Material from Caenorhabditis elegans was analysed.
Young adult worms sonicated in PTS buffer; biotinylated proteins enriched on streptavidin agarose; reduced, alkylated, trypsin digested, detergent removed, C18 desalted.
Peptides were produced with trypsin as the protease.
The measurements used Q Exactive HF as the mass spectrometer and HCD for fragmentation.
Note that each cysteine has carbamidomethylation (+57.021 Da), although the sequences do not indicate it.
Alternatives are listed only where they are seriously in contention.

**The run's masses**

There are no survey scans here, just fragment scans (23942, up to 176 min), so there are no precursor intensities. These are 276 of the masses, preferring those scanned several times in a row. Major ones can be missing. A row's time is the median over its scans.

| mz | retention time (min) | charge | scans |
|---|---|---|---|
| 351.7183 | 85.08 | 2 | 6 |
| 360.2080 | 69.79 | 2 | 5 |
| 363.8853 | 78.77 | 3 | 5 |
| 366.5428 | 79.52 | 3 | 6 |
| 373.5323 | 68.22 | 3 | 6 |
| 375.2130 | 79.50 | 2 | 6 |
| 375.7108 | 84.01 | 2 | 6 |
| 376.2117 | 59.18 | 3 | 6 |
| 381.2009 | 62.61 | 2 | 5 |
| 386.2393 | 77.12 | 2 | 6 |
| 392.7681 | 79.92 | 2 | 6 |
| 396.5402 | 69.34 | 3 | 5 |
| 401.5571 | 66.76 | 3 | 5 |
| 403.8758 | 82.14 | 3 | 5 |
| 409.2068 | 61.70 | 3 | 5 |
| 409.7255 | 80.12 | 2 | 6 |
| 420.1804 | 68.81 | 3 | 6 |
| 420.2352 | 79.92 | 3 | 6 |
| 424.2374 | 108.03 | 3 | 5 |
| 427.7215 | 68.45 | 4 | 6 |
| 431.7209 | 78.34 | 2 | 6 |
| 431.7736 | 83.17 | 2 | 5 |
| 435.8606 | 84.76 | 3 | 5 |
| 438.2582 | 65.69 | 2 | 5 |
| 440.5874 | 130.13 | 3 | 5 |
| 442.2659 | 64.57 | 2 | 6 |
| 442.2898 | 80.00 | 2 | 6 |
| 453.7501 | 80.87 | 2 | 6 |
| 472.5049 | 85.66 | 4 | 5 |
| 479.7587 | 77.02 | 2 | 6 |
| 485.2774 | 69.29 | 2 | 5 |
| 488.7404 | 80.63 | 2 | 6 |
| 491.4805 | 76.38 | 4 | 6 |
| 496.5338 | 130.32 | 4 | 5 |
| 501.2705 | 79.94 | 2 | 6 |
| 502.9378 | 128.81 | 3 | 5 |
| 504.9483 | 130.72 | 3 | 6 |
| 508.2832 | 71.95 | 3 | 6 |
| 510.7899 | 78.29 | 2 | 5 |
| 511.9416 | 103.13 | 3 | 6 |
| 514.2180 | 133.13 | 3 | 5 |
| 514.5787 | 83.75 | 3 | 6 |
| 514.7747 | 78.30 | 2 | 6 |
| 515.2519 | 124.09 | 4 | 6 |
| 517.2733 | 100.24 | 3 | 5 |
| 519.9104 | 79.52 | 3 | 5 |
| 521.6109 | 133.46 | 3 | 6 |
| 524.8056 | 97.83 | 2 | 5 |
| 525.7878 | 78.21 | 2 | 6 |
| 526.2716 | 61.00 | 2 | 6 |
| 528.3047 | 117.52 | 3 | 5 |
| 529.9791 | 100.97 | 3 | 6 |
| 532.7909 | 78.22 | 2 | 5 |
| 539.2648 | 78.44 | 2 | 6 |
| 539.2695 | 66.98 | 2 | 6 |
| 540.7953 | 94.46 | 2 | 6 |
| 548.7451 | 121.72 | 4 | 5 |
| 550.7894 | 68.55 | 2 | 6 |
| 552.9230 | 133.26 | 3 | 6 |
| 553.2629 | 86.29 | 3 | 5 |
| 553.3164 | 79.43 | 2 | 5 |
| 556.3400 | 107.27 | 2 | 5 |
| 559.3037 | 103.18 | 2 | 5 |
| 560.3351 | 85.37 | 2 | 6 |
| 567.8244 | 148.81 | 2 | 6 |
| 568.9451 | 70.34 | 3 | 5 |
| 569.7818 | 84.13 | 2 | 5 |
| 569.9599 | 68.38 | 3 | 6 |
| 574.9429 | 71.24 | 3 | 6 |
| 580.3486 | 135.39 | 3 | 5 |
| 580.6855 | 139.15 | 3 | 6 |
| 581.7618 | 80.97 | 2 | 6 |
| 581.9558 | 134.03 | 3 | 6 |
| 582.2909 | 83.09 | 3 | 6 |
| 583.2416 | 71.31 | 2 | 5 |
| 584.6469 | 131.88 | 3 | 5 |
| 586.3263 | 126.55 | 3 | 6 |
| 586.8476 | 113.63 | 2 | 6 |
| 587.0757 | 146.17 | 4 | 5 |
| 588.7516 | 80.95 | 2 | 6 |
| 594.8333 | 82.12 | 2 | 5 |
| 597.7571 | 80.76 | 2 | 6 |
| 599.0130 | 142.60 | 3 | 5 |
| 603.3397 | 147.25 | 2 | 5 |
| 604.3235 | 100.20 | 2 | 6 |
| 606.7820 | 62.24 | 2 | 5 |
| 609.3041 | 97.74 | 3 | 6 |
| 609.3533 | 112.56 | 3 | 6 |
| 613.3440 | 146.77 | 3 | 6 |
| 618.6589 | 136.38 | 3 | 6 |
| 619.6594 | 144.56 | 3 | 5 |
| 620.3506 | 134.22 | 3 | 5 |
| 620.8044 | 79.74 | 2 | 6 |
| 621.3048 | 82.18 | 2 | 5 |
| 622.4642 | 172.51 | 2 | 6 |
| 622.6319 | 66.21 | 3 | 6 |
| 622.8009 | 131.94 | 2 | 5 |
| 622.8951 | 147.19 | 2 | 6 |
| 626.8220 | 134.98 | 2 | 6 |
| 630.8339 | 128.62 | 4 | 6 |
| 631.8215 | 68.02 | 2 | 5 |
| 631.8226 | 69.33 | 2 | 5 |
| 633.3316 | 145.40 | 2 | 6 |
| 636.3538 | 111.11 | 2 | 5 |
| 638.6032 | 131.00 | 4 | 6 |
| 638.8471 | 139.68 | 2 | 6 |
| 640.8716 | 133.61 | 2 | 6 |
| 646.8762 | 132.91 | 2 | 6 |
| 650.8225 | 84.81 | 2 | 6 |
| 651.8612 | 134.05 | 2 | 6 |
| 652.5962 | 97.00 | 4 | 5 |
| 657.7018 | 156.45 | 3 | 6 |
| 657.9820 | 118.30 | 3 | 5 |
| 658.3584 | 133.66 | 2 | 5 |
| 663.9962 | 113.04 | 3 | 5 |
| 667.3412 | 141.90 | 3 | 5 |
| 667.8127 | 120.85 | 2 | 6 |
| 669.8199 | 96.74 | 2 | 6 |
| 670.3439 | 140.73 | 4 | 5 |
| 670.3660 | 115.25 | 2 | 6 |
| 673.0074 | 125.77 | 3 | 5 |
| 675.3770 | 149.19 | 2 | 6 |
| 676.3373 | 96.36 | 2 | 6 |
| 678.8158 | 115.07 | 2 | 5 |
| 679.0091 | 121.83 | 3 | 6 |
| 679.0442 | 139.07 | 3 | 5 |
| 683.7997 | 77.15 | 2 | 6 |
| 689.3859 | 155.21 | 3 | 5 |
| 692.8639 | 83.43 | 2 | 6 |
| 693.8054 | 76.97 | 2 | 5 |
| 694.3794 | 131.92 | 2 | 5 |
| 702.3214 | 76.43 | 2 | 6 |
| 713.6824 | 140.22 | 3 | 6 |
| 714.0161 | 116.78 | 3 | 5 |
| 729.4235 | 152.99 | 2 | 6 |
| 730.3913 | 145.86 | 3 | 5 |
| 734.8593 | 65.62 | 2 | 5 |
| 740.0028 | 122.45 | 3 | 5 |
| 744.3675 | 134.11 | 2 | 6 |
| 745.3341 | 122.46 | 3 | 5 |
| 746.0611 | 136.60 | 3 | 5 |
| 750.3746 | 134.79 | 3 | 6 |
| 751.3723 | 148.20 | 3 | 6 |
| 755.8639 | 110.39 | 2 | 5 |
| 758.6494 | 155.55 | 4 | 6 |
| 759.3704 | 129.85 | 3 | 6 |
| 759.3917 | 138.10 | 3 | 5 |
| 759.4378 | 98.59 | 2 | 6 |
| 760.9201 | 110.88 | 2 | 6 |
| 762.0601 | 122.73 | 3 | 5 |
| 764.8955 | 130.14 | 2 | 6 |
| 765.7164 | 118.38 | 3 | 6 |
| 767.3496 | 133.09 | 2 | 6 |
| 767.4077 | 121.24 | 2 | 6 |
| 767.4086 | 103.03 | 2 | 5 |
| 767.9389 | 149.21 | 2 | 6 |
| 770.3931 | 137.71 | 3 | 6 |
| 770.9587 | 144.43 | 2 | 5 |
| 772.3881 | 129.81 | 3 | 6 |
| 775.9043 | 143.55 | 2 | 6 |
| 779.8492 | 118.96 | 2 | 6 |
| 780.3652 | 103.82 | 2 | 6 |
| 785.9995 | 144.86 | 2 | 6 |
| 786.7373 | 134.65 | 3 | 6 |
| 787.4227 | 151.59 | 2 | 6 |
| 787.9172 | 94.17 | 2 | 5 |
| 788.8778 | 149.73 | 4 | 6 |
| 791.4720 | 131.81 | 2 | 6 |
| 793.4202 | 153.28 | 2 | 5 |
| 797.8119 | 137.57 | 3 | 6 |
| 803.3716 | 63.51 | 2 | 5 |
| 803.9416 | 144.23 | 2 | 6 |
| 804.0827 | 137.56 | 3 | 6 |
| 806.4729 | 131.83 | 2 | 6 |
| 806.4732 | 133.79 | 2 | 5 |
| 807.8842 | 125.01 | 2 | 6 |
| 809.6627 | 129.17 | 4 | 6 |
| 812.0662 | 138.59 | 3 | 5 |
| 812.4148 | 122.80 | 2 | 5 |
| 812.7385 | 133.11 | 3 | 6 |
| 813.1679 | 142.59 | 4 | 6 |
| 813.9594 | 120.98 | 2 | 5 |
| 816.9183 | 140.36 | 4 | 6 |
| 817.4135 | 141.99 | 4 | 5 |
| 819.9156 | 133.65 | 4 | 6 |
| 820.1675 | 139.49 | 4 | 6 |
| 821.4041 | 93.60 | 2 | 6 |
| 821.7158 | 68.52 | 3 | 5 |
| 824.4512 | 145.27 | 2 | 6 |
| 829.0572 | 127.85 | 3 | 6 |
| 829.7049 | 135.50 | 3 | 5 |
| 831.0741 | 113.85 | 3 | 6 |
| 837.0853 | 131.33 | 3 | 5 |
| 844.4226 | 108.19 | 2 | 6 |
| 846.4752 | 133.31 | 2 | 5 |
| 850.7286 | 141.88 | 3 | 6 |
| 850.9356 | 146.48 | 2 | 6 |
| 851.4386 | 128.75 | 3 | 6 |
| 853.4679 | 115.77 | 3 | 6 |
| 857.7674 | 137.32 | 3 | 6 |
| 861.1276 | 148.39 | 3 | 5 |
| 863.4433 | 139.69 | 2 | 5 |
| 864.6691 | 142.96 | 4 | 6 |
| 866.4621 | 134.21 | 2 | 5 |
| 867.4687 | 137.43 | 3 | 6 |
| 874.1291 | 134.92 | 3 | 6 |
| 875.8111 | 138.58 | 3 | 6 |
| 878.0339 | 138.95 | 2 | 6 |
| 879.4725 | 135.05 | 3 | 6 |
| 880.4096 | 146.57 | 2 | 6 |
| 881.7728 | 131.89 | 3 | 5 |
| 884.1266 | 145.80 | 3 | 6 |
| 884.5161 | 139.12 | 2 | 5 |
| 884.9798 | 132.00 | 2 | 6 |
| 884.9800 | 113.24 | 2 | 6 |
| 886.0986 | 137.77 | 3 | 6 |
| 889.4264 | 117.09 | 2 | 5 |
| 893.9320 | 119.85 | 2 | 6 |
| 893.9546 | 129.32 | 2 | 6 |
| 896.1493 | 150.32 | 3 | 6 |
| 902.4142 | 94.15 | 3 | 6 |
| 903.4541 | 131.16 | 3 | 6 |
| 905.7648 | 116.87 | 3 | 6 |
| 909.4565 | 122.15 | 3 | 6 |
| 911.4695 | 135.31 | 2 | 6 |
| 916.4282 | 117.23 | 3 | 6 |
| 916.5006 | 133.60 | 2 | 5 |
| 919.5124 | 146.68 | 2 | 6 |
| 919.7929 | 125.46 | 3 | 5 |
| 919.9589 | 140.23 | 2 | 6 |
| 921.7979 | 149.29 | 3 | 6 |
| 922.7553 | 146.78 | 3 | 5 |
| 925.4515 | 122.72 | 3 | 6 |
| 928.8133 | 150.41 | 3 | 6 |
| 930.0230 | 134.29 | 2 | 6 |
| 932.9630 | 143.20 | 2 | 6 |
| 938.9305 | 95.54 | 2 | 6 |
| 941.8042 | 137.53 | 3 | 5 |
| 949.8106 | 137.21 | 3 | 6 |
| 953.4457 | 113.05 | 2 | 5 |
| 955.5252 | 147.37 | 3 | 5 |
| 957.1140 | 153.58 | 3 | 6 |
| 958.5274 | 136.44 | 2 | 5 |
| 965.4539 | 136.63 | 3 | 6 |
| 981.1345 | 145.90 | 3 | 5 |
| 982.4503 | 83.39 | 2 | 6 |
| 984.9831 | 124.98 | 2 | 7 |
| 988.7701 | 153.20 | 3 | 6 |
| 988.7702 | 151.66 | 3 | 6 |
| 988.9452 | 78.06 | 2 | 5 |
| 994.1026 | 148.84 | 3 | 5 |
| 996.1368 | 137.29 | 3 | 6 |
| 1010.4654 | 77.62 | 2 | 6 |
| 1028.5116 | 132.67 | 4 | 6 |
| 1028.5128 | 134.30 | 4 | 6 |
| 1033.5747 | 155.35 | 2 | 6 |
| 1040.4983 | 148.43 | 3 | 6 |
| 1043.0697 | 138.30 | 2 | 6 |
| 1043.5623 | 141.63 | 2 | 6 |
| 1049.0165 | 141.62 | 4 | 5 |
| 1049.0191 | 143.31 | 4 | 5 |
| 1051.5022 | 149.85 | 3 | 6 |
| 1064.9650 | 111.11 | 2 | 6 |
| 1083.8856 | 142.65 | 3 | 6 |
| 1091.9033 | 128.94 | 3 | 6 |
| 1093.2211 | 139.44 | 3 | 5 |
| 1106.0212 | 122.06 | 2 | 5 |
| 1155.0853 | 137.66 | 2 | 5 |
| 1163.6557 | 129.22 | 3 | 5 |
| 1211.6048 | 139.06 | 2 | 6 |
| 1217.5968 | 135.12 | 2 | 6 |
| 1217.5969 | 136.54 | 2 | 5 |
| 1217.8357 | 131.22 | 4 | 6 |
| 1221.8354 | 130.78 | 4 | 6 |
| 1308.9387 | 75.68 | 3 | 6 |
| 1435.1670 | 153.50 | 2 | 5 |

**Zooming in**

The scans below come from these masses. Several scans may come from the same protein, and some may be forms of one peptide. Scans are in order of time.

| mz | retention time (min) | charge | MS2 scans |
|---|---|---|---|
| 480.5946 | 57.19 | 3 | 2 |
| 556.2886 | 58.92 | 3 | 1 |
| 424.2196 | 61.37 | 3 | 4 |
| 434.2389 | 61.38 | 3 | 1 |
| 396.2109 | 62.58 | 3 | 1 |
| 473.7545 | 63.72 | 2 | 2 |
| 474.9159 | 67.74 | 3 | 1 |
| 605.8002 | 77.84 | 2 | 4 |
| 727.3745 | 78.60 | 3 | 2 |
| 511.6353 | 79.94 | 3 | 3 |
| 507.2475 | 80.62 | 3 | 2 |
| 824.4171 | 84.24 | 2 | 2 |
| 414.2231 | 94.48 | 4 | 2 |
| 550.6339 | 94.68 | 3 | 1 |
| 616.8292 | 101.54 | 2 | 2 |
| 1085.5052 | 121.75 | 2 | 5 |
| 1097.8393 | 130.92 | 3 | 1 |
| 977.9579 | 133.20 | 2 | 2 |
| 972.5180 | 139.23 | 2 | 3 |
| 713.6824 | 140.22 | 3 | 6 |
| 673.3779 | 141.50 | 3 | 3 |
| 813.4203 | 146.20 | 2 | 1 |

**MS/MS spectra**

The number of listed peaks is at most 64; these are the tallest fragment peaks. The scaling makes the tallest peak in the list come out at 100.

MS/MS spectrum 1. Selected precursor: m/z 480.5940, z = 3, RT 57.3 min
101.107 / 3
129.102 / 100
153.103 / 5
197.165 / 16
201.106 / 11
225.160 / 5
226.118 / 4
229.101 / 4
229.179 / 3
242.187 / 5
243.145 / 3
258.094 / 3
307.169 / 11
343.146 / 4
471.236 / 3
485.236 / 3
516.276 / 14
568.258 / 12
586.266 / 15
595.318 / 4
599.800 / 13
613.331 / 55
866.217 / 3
Possible peptides: {"KIPMNKDPPTGNK": "fairly high"}
Peak assignments:
101.107 / 3 = a1
129.102 / 100 = y1-H2O
153.103 / 5 = n/a
197.165 / 16 = n/a
201.106 / 11 = n/a
225.160 / 5 = b2-NH3
226.118 / 4 = n/a
229.101 / 4 = n/a
229.179 / 3 = n/a
242.187 / 5 = b2
243.145 / 3 = y2-H2O
258.094 / 3 = n/a
307.169 / 11 = y6 2+
343.146 / 4 = PMN internal
471.236 / 3 = PMNK internal
485.236 / 3 = n/a
516.276 / 14 = y5
568.258 / 12 = n/a
586.266 / 15 = PMNKD internal
595.318 / 4 = y6-H2O
599.800 / 13 = y11 2+
613.331 / 55 = y6
866.217 / 3 = n/a

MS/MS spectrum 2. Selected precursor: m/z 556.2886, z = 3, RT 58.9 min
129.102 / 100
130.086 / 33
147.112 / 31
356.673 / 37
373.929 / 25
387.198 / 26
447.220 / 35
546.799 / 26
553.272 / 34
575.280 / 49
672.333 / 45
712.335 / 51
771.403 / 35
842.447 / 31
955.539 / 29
Possible peptides: {"RTEPSTVAIHQANDK": "high"}
Peak assignments:
129.102 / 100 = y1-H2O
130.086 / 33 = y1-NH3
147.112 / 31 = y1
356.673 / 37 = y6 2+
373.929 / 25 = n/a
387.198 / 26 = b3
447.220 / 35 = y4
546.799 / 26 = b10 2+
553.272 / 34 = b5-H2O
575.280 / 49 = y5
672.333 / 45 = b6
712.335 / 51 = y6
771.403 / 35 = b7
842.447 / 31 = b8
955.539 / 29 = b9

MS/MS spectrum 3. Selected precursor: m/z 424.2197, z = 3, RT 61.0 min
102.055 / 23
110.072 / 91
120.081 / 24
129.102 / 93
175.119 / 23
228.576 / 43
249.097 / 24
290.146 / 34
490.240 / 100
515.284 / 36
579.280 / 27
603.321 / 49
Possible peptides: {"KYSEAAALFDR": "fairly high"}
Peak assignments:
102.055 / 23 = imm E
110.072 / 91 = n/a
120.081 / 24 = imm F
129.102 / 93 = n/a
175.119 / 23 = y1
228.576 / 43 = n/a
249.097 / 24 = n/a
290.146 / 34 = y2
490.240 / 100 = y9 2+
515.284 / 36 = n/a
579.280 / 27 = b5
603.321 / 49 = y5-H2O

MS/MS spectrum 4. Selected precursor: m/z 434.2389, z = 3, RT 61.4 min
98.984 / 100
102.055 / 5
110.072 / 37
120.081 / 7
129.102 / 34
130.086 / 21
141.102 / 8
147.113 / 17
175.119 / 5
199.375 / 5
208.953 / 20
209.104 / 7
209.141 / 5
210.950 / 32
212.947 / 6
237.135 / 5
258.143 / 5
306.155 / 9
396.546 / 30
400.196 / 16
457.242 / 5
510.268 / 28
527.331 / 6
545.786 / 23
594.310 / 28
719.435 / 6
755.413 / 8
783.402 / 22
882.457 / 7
Possible peptides: {"LPAHVHEQLEK": "high"}
Peak assignments:
98.984 / 100 = n/a
102.055 / 5 = imm E
110.072 / 37 = imm H
120.081 / 7 = n/a
129.102 / 34 = y1-H2O
130.086 / 21 = y1-NH3
141.102 / 8 = n/a
147.113 / 17 = y1
175.119 / 5 = n/a
199.375 / 5 = n/a
208.953 / 20 = n/a
209.104 / 7 = n/a
209.141 / 5 = n/a
210.950 / 32 = n/a
212.947 / 6 = n/a
237.135 / 5 = n/a
258.143 / 5 = y2-H2O
306.155 / 9 = PAH internal
396.546 / 30 = y10 3+
400.196 / 16 = n/a
457.242 / 5 = n/a
510.268 / 28 = y8 2+
527.331 / 6 = n/a
545.786 / 23 = y9 2+
594.310 / 28 = y10 2+
719.435 / 6 = n/a
755.413 / 8 = n/a
783.402 / 22 = y6
882.457 / 7 = n/a

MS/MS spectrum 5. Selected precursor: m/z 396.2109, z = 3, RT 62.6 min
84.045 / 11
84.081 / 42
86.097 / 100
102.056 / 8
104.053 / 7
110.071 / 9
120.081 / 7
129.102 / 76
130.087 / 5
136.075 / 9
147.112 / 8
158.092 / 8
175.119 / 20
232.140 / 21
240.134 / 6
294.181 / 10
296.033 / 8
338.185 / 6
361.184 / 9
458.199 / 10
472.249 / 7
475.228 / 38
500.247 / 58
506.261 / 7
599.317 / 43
Possible peptides: {"VRDEVLNEGR": "high"}
Peak assignments:
84.045 / 11 = imm E-H2O
84.081 / 42 = n/a
86.097 / 100 = imm L/I
102.056 / 8 = imm E
104.053 / 7 = n/a
110.071 / 9 = n/a
120.081 / 7 = b2-NH3 2+
129.102 / 76 = n/a
130.087 / 5 = n/a
136.075 / 9 = n/a
147.112 / 8 = n/a
158.092 / 8 = y1-NH3
175.119 / 20 = y1
232.140 / 21 = y2
240.134 / 6 = n/a
294.181 / 10 = n/a
296.033 / 8 = n/a
338.185 / 6 = n/a
361.184 / 9 = y3
458.199 / 10 = y4-NH3
472.249 / 7 = a4
475.228 / 38 = y4
500.247 / 58 = b4
506.261 / 7 = n/a
599.317 / 43 = b5

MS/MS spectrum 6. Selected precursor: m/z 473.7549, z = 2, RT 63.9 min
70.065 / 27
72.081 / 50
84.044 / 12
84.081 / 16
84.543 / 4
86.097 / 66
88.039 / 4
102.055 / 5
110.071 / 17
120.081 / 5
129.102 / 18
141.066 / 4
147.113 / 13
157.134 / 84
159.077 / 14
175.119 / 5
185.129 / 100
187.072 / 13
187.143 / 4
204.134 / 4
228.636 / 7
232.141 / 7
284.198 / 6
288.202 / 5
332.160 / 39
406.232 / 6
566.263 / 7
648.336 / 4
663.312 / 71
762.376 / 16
Possible peptides: {"AIVPCTTGK": "high"}
Peak assignments:
70.065 / 27 = imm P
72.081 / 50 = imm V
84.044 / 12 = n/a
84.081 / 16 = imm K-NH3
84.543 / 4 = n/a
86.097 / 66 = imm L/I
88.039 / 4 = n/a
102.055 / 5 = n/a
110.071 / 17 = n/a
120.081 / 5 = n/a
129.102 / 18 = y1-H2O
141.066 / 4 = TG-H2O internal
147.113 / 13 = y1
157.134 / 84 = a2
159.077 / 14 = TG internal
175.119 / 5 = n/a
185.129 / 100 = b2
187.072 / 13 = n/a
187.143 / 4 = n/a
204.134 / 4 = y2
228.636 / 7 = n/a
232.141 / 7 = n/a
284.198 / 6 = b3
288.202 / 5 = n/a
332.160 / 39 = y6 2+
406.232 / 6 = y4
566.263 / 7 = y5
648.336 / 4 = n/a
663.312 / 71 = y6
762.376 / 16 = y7

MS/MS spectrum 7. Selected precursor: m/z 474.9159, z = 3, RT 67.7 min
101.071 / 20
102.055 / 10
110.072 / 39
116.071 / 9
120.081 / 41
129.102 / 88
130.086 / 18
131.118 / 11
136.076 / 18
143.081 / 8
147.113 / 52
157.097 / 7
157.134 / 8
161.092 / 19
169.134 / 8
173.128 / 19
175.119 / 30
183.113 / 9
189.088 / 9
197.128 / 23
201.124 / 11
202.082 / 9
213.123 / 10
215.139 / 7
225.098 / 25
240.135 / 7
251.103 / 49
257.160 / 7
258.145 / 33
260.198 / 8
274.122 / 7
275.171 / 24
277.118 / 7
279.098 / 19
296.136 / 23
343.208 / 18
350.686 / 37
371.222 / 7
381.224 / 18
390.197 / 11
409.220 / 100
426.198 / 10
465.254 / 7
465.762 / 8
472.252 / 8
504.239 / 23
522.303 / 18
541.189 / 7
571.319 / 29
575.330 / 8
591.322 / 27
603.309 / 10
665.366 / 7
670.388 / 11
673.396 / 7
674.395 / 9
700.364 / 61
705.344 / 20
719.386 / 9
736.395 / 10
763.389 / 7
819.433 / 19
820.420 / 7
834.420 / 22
Possible peptides: {"HSAILSNPVNDQK": "high"}
Peak assignments:
101.071 / 20 = imm Q
102.055 / 10 = n/a
110.072 / 39 = imm H
116.071 / 9 = n/a
120.081 / 41 = n/a
129.102 / 88 = y1-H2O
130.086 / 18 = y1-NH3
131.118 / 11 = n/a
136.076 / 18 = n/a
143.081 / 8 = n/a
147.113 / 52 = y1
157.097 / 7 = n/a
157.134 / 8 = n/a
161.092 / 19 = n/a
169.134 / 8 = PV-CO internal
173.128 / 19 = LS-CO internal
175.119 / 30 = n/a
183.113 / 9 = LS-H2O internal
189.088 / 9 = n/a
197.128 / 23 = PV internal
201.124 / 11 = LS internal
202.082 / 9 = SN internal
213.123 / 10 = n/a
215.139 / 7 = n/a
225.098 / 25 = b2
240.135 / 7 = n/a
251.103 / 49 = n/a
257.160 / 7 = y2-H2O
258.145 / 33 = y2-NH3
260.198 / 8 = n/a
274.122 / 7 = n/a
275.171 / 24 = y2
277.118 / 7 = n/a
279.098 / 19 = n/a
296.136 / 23 = b3
343.208 / 18 = n/a
350.686 / 37 = y6 2+
371.222 / 7 = n/a
381.224 / 18 = a4
390.197 / 11 = y3
409.220 / 100 = b4
426.198 / 10 = PVND internal
465.254 / 7 = n/a
465.762 / 8 = n/a
472.252 / 8 = n/a
504.239 / 23 = y4
522.303 / 18 = b5
541.189 / 7 = n/a
571.319 / 29 = n/a
575.330 / 8 = n/a
591.322 / 27 = b6-H2O
603.309 / 10 = y5
665.366 / 7 = n/a
670.388 / 11 = n/a
673.396 / 7 = n/a
674.395 / 9 = n/a
700.364 / 61 = y6
705.344 / 20 = n/a
719.386 / 9 = n/a
736.395 / 10 = n/a
763.389 / 7 = n/a
819.433 / 19 = n/a
820.420 / 7 = n/a
834.420 / 22 = n/a

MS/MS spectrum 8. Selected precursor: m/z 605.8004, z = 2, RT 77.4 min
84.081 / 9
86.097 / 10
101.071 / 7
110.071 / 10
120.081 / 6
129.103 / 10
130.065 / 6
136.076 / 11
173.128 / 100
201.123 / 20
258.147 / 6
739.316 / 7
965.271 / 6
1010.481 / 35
Possible peptides: {"TVGTISNDFEK": "fairly high"}
Peak assignments:
84.081 / 9 = imm K-NH3
86.097 / 10 = imm L/I
101.071 / 7 = n/a
110.071 / 10 = n/a
120.081 / 6 = imm F
129.103 / 10 = y1-H2O
130.065 / 6 = n/a
136.076 / 11 = n/a
173.128 / 100 = a2
201.123 / 20 = b2
258.147 / 6 = b3
739.316 / 7 = y6
965.271 / 6 = n/a
1010.481 / 35 = y9

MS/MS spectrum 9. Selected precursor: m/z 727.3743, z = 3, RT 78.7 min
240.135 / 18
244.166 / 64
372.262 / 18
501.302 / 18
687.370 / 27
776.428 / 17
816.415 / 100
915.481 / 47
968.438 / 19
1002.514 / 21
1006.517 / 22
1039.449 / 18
Possible peptides: {"KLSVYNATEATSVEADEKPK": "fairly high"}
Peak assignments:
240.135 / 18 = n/a
244.166 / 64 = y2
372.262 / 18 = y3
501.302 / 18 = y4
687.370 / 27 = y6
776.428 / 17 = b7
816.415 / 100 = y7
915.481 / 47 = y8
968.438 / 19 = n/a
1002.514 / 21 = y9
1006.517 / 22 = b9
1039.449 / 18 = n/a

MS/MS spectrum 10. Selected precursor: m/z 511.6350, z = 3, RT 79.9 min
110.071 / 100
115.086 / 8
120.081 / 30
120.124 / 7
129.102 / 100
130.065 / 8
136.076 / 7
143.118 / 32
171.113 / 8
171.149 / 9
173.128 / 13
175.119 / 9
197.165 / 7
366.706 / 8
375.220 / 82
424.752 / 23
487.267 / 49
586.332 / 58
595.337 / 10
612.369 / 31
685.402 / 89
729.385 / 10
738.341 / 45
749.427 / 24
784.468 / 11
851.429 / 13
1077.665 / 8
Possible peptides: {"KLEAGIHVVVGTPGR": "fairly high"}
Peak assignments:
110.071 / 100 = imm H
115.086 / 8 = n/a
120.081 / 30 = n/a
120.124 / 7 = n/a
129.102 / 100 = n/a
130.065 / 8 = n/a
136.076 / 7 = n/a
143.118 / 32 = GI-CO internal
171.113 / 8 = GI internal
171.149 / 9 = n/a
173.128 / 13 = n/a
175.119 / 9 = y1
197.165 / 7 = n/a
366.706 / 8 = b7-NH3 2+
375.220 / 82 = b7 2+
424.752 / 23 = b8 2+
487.267 / 49 = y5
586.332 / 58 = y6
595.337 / 10 = b6-NH3
612.369 / 31 = b6
685.402 / 89 = y7
729.385 / 10 = n/a
738.341 / 45 = n/a
749.427 / 24 = b7
784.468 / 11 = y8
851.429 / 13 = n/a
1077.665 / 8 = n/a

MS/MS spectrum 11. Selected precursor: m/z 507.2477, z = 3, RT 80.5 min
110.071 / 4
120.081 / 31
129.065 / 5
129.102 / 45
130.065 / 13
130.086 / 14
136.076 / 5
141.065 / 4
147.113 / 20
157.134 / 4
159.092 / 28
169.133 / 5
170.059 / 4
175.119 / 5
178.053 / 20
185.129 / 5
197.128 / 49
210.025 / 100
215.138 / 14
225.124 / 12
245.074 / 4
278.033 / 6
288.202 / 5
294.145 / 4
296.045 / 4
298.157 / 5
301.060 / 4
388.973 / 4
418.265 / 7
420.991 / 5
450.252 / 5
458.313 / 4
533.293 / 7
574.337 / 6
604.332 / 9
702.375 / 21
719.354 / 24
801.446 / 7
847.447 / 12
Possible peptides: no peptide assigned

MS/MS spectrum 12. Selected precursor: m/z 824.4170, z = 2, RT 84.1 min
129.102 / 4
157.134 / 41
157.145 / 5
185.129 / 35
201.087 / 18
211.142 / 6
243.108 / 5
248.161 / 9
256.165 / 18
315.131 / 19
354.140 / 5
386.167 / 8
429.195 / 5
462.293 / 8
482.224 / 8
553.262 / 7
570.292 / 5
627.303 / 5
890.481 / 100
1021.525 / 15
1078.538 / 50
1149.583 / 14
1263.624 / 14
Possible peptides: {"AIAENAGMPTTETLTK": "high"}
Peak assignments:
129.102 / 4 = y1-H2O
157.134 / 41 = a2
157.145 / 5 = n/a
185.129 / 35 = b2
201.087 / 18 = AE internal
211.142 / 6 = n/a
243.108 / 5 = NAG internal
248.161 / 9 = y2
256.165 / 18 = b3
315.131 / 19 = AEN internal
354.140 / 5 = n/a
386.167 / 8 = AENA internal
429.195 / 5 = PTTE internal
462.293 / 8 = y4
482.224 / 8 = b5-NH3
553.262 / 7 = b6-NH3
570.292 / 5 = b6
627.303 / 5 = n/a
890.481 / 100 = y8
1021.525 / 15 = y9
1078.538 / 50 = y10
1149.583 / 14 = y11
1263.624 / 14 = y12

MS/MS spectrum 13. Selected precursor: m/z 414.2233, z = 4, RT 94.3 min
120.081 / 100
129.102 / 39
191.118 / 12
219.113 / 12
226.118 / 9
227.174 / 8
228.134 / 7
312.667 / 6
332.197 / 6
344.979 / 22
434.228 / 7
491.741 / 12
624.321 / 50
Possible peptides: {"FALLNLDDKPQHSR": "fairly high"}
Peak assignments:
120.081 / 100 = imm F
129.102 / 39 = n/a
191.118 / 12 = a2
219.113 / 12 = b2
226.118 / 9 = PQ internal
227.174 / 8 = LL internal
228.134 / 7 = LN internal
312.667 / 6 = y5 2+
332.197 / 6 = b3
344.979 / 22 = n/a
434.228 / 7 = y7 2+
491.741 / 12 = y8 2+
624.321 / 50 = y5

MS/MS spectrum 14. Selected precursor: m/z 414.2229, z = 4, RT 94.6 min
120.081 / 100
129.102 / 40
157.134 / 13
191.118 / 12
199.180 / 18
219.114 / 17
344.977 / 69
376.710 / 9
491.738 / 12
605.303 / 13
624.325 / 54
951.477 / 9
Same precursor as scan 13 and at about the same time. Shared peaks include that scan's b2, y5 and y8 2+.
Possible peptides: {"FALLNLDDKPQHSR": "fairly high"}
Peak assignments:
120.081 / 100 = imm F
129.102 / 40 = n/a
157.134 / 13 = n/a
191.118 / 12 = a2
199.180 / 18 = n/a
219.114 / 17 = b2
344.977 / 69 = n/a
376.710 / 9 = y6 2+
491.738 / 12 = y8 2+
605.303 / 13 = y10 2+
624.325 / 54 = y5
951.477 / 9 = n/a

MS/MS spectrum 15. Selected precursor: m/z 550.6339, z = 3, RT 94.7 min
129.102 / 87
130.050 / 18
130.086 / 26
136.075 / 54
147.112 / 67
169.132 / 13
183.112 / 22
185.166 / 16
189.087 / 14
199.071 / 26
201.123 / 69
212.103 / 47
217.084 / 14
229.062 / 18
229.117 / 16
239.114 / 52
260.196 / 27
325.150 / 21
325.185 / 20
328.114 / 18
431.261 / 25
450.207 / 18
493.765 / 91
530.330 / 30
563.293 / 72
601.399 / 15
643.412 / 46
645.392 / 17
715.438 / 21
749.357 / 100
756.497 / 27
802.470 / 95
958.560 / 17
Possible peptides: {"THPNIEGVSNLEVIK": "high"}
Peak assignments:
129.102 / 87 = y1-H2O
130.050 / 18 = n/a
130.086 / 26 = y1-NH3
136.075 / 54 = n/a
147.112 / 67 = y1
169.132 / 13 = n/a
183.112 / 22 = n/a
185.166 / 16 = n/a
189.087 / 14 = n/a
199.071 / 26 = n/a
201.123 / 69 = EV-CO internal
212.103 / 47 = PN internal
217.084 / 14 = n/a
229.062 / 18 = n/a
229.117 / 16 = EV internal
239.114 / 52 = b2
260.196 / 27 = y2
325.150 / 21 = n/a
325.185 / 20 = PNI internal
328.114 / 18 = n/a
431.261 / 25 = n/a
450.207 / 18 = b4
493.765 / 91 = n/a
530.330 / 30 = n/a
563.293 / 72 = b5
601.399 / 15 = y5
643.412 / 46 = n/a
645.392 / 17 = n/a
715.438 / 21 = y6
749.357 / 100 = b7
756.497 / 27 = n/a
802.470 / 95 = y7
958.560 / 17 = y9

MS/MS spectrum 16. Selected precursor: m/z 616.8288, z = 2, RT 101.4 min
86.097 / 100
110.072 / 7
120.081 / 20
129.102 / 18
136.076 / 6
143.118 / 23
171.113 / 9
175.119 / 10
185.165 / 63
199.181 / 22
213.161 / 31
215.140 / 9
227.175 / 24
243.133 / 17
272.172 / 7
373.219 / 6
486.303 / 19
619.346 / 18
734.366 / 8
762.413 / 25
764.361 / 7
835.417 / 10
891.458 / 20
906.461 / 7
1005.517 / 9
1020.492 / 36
Possible peptides: {"VLEEFELTPR": "high"}
Peak assignments:
86.097 / 100 = imm L/I
110.072 / 7 = n/a
120.081 / 20 = imm F
129.102 / 18 = n/a
136.076 / 6 = n/a
143.118 / 23 = n/a
171.113 / 9 = n/a
175.119 / 10 = y1
185.165 / 63 = a2
199.181 / 22 = n/a
213.161 / 31 = b2
215.140 / 9 = LT internal
227.175 / 24 = n/a
243.133 / 17 = LE internal
272.172 / 7 = y2
373.219 / 6 = y3
486.303 / 19 = y4
619.346 / 18 = n/a
734.366 / 8 = n/a
762.413 / 25 = y6
764.361 / 7 = n/a
835.417 / 10 = n/a
891.458 / 20 = y7
906.461 / 7 = n/a
1005.517 / 9 = n/a
1020.492 / 36 = y8

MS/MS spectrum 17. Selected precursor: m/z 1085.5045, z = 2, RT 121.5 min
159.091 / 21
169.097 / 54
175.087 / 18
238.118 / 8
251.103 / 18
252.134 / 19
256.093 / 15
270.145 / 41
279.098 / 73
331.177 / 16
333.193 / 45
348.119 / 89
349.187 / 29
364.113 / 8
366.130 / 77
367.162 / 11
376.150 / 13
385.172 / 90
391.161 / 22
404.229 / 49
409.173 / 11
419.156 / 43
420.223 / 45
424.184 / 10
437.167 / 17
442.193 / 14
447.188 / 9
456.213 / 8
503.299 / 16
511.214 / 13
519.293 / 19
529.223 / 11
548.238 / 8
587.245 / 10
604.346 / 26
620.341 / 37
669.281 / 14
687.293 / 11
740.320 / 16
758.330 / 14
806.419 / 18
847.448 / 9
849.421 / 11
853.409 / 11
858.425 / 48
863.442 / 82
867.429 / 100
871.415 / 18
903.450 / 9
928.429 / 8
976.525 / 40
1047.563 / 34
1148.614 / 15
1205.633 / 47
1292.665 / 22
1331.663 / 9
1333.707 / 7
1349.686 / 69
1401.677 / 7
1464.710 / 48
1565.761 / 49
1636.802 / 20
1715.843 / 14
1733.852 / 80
Possible peptides: no peptide assigned

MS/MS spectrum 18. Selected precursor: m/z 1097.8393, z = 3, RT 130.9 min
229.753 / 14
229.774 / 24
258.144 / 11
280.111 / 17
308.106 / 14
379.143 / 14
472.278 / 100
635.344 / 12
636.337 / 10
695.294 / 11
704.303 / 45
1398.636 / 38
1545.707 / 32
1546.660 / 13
Possible peptides: {"CFAADTANQAATNAVQIFGGNGFNSEYPVEK": "low"}
Peak assignments:
229.753 / 14 = n/a
229.774 / 24 = n/a
258.144 / 11 = y2-H2O
280.111 / 17 = a2
308.106 / 14 = b2
379.143 / 14 = b3
472.278 / 100 = y4
635.344 / 12 = y5
636.337 / 10 = n/a
695.294 / 11 = n/a
704.303 / 45 = n/a
1398.636 / 38 = n/a
1545.707 / 32 = n/a
1546.660 / 13 = n/a

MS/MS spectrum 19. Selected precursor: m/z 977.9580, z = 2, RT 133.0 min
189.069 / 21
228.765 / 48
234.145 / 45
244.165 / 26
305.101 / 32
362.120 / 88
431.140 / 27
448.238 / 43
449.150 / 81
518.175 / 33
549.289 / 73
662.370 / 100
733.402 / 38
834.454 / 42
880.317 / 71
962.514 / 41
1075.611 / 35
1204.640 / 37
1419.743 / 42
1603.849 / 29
Possible peptides: {"(+42.01)-MMGSSSQELQTALTDVSK": "high"}
Peak assignments:
189.069 / 21 = MG internal
228.765 / 48 = n/a
234.145 / 45 = y2
244.165 / 26 = n/a
305.101 / 32 = b2
362.120 / 88 = b3
431.140 / 27 = b4-H2O
448.238 / 43 = y4
449.150 / 81 = b4
518.175 / 33 = b5-H2O
549.289 / 73 = y5
662.370 / 100 = y6
733.402 / 38 = y7
834.454 / 42 = y8
880.317 / 71 = b8
962.514 / 41 = y9
1075.611 / 35 = y10
1204.640 / 37 = y11
1419.743 / 42 = y13
1603.849 / 29 = n/a

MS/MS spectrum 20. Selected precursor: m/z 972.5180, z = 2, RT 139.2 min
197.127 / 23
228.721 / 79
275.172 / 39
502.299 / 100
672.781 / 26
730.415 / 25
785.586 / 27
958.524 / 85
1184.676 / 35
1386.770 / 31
Possible peptides: {"ITENTNSLLDILDGAVQK": "fairly high"}
Peak assignments:
197.127 / 23 = b2-H2O
228.721 / 79 = n/a
275.172 / 39 = y2
502.299 / 100 = y5
672.781 / 26 = n/a
730.415 / 25 = y7
785.586 / 27 = n/a
958.524 / 85 = y9
1184.676 / 35 = n/a
1386.770 / 31 = n/a

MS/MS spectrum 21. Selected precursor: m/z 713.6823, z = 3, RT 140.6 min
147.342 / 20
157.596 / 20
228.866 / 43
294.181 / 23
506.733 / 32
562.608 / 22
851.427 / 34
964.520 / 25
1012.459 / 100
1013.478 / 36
Possible peptides: {"FKDIFAEIYPEYEAEFK": "fairly high"}
Peak assignments:
147.342 / 20 = n/a
157.596 / 20 = n/a
228.866 / 43 = n/a
294.181 / 23 = y2
506.733 / 32 = y8 2+
562.608 / 22 = n/a
851.427 / 34 = b7
964.520 / 25 = n/a
1012.459 / 100 = y8
1013.478 / 36 = n/a

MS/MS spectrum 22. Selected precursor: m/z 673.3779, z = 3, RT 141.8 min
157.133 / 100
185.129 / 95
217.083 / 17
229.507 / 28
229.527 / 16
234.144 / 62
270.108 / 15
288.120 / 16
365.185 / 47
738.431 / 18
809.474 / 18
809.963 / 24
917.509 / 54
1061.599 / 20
Possible peptides: {"LATDAASTILKVDQIIMSK": "fairly high"}
Peak assignments:
157.133 / 100 = a2
185.129 / 95 = b2
217.083 / 17 = TD internal
229.507 / 28 = n/a
229.527 / 16 = n/a
234.144 / 62 = y2
270.108 / 15 = ATD-H2O internal
288.120 / 16 = ATD internal
365.185 / 47 = y3
738.431 / 18 = y13 2+
809.474 / 18 = y15 2+
809.963 / 24 = n/a
917.509 / 54 = y17 2+
1061.599 / 20 = y9

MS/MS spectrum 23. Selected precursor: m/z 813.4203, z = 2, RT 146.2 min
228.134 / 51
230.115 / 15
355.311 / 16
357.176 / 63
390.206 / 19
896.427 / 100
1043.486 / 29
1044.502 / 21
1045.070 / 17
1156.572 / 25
Possible peptides: {"LNEILFPFFDSQR": "high"}
Peak assignments:
228.134 / 51 = b2
230.115 / 15 = n/a
355.311 / 16 = n/a
357.176 / 63 = b3
390.206 / 19 = y3
896.427 / 100 = y7
1043.486 / 29 = y8
1044.502 / 21 = n/a
1045.070 / 17 = n/a
1156.572 / 25 = y9

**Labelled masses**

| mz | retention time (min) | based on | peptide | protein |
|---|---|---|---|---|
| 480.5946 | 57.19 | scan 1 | KIPMNKDPPTGNK | unc-104 |
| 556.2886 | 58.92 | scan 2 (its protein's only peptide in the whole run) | RTEPSTVAIHQANDK | comt-3 (rests on one peptide) |
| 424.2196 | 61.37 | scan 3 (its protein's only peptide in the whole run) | KYSEAAALFDR | srpa-68 (rests on one peptide) |
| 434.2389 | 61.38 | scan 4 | LPAHVHEQLEK | unc-104 |
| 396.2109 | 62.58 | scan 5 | VRDEVLNEGR | plin-1 |
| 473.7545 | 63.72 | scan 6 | AIVPCTTGK | inf-1 |
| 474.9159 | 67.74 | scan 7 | HSAILSNPVNDQK | unc-64 |
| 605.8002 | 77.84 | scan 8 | TVGTISNDFEK | sta-1 |
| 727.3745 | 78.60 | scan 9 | KLSVYNATEATSVEADEKPK | kcc-2 |
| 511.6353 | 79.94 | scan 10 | KLEAGIHVVVGTPGR | inf-1 |
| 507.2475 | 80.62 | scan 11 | unknown | - |
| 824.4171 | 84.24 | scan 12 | AIAENAGMPTTETLTK | cct-8 |
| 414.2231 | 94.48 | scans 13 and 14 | FALLNLDDKPQHSR | kcc-2 |
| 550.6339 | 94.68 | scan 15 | THPNIEGVSNLEVIK | rps-10 |
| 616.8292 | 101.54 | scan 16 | VLEEFELTPR | csr-1 |
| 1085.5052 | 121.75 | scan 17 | unknown | - |
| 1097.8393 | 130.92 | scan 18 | CFAADTANQAATNAVQIFGGNGFNSEYPVEK (uncertain) | acdh-10, if the peptide is right |
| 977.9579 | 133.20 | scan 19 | (+42.01)-MMGSSSQELQTALTDVSK | sta-1 |
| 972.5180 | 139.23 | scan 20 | ITENTNSLLDILDGAVQK | plin-1 |
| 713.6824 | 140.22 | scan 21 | FKDIFAEIYPEYEAEFK | idh-1 |
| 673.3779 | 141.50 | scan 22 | LATDAASTILKVDQIIMSK | cct-8 |
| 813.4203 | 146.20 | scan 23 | LNEILFPFFDSQR | egl-8 |

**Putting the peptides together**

- Scans 1 and 4: 2 peptides of Kinesin-like protein unc-104 (unc-104, P23678). These scans cover residues 399-409 and 1365-1377 of its 1584 residues.
- Scans 5 and 20: 2 peptides of Perilipin-1 homolog (plin-1, A8WHP8). These scans cover residues 182-199 and 359-368 of its 418 residues.
- Scans 6 and 10: 2 peptides of Eukaryotic initiation factor 4A (inf-1, P27639). These scans cover residues 59-67 and 143-157 of its 402 residues.
- Scans 8 and 19: 2 peptides of Signal transducer and activator of transcription 1 (sta-1, Q9NAD6). These scans cover residues 1-18 and 266-276 of its 706 residues.
- Scans 9, 13 and 14: 2 peptides of K+/Cl-Cotransporter (kcc-2, H2KZC3). These scans cover residues 128-147 and 704-717 of its 1129 residues.
- Scans 12 and 22: 2 peptides of T-complex protein 1 subunit theta (cct-8, Q9N358). These scans cover residues 451-466 and 508-526 of its 548 residues.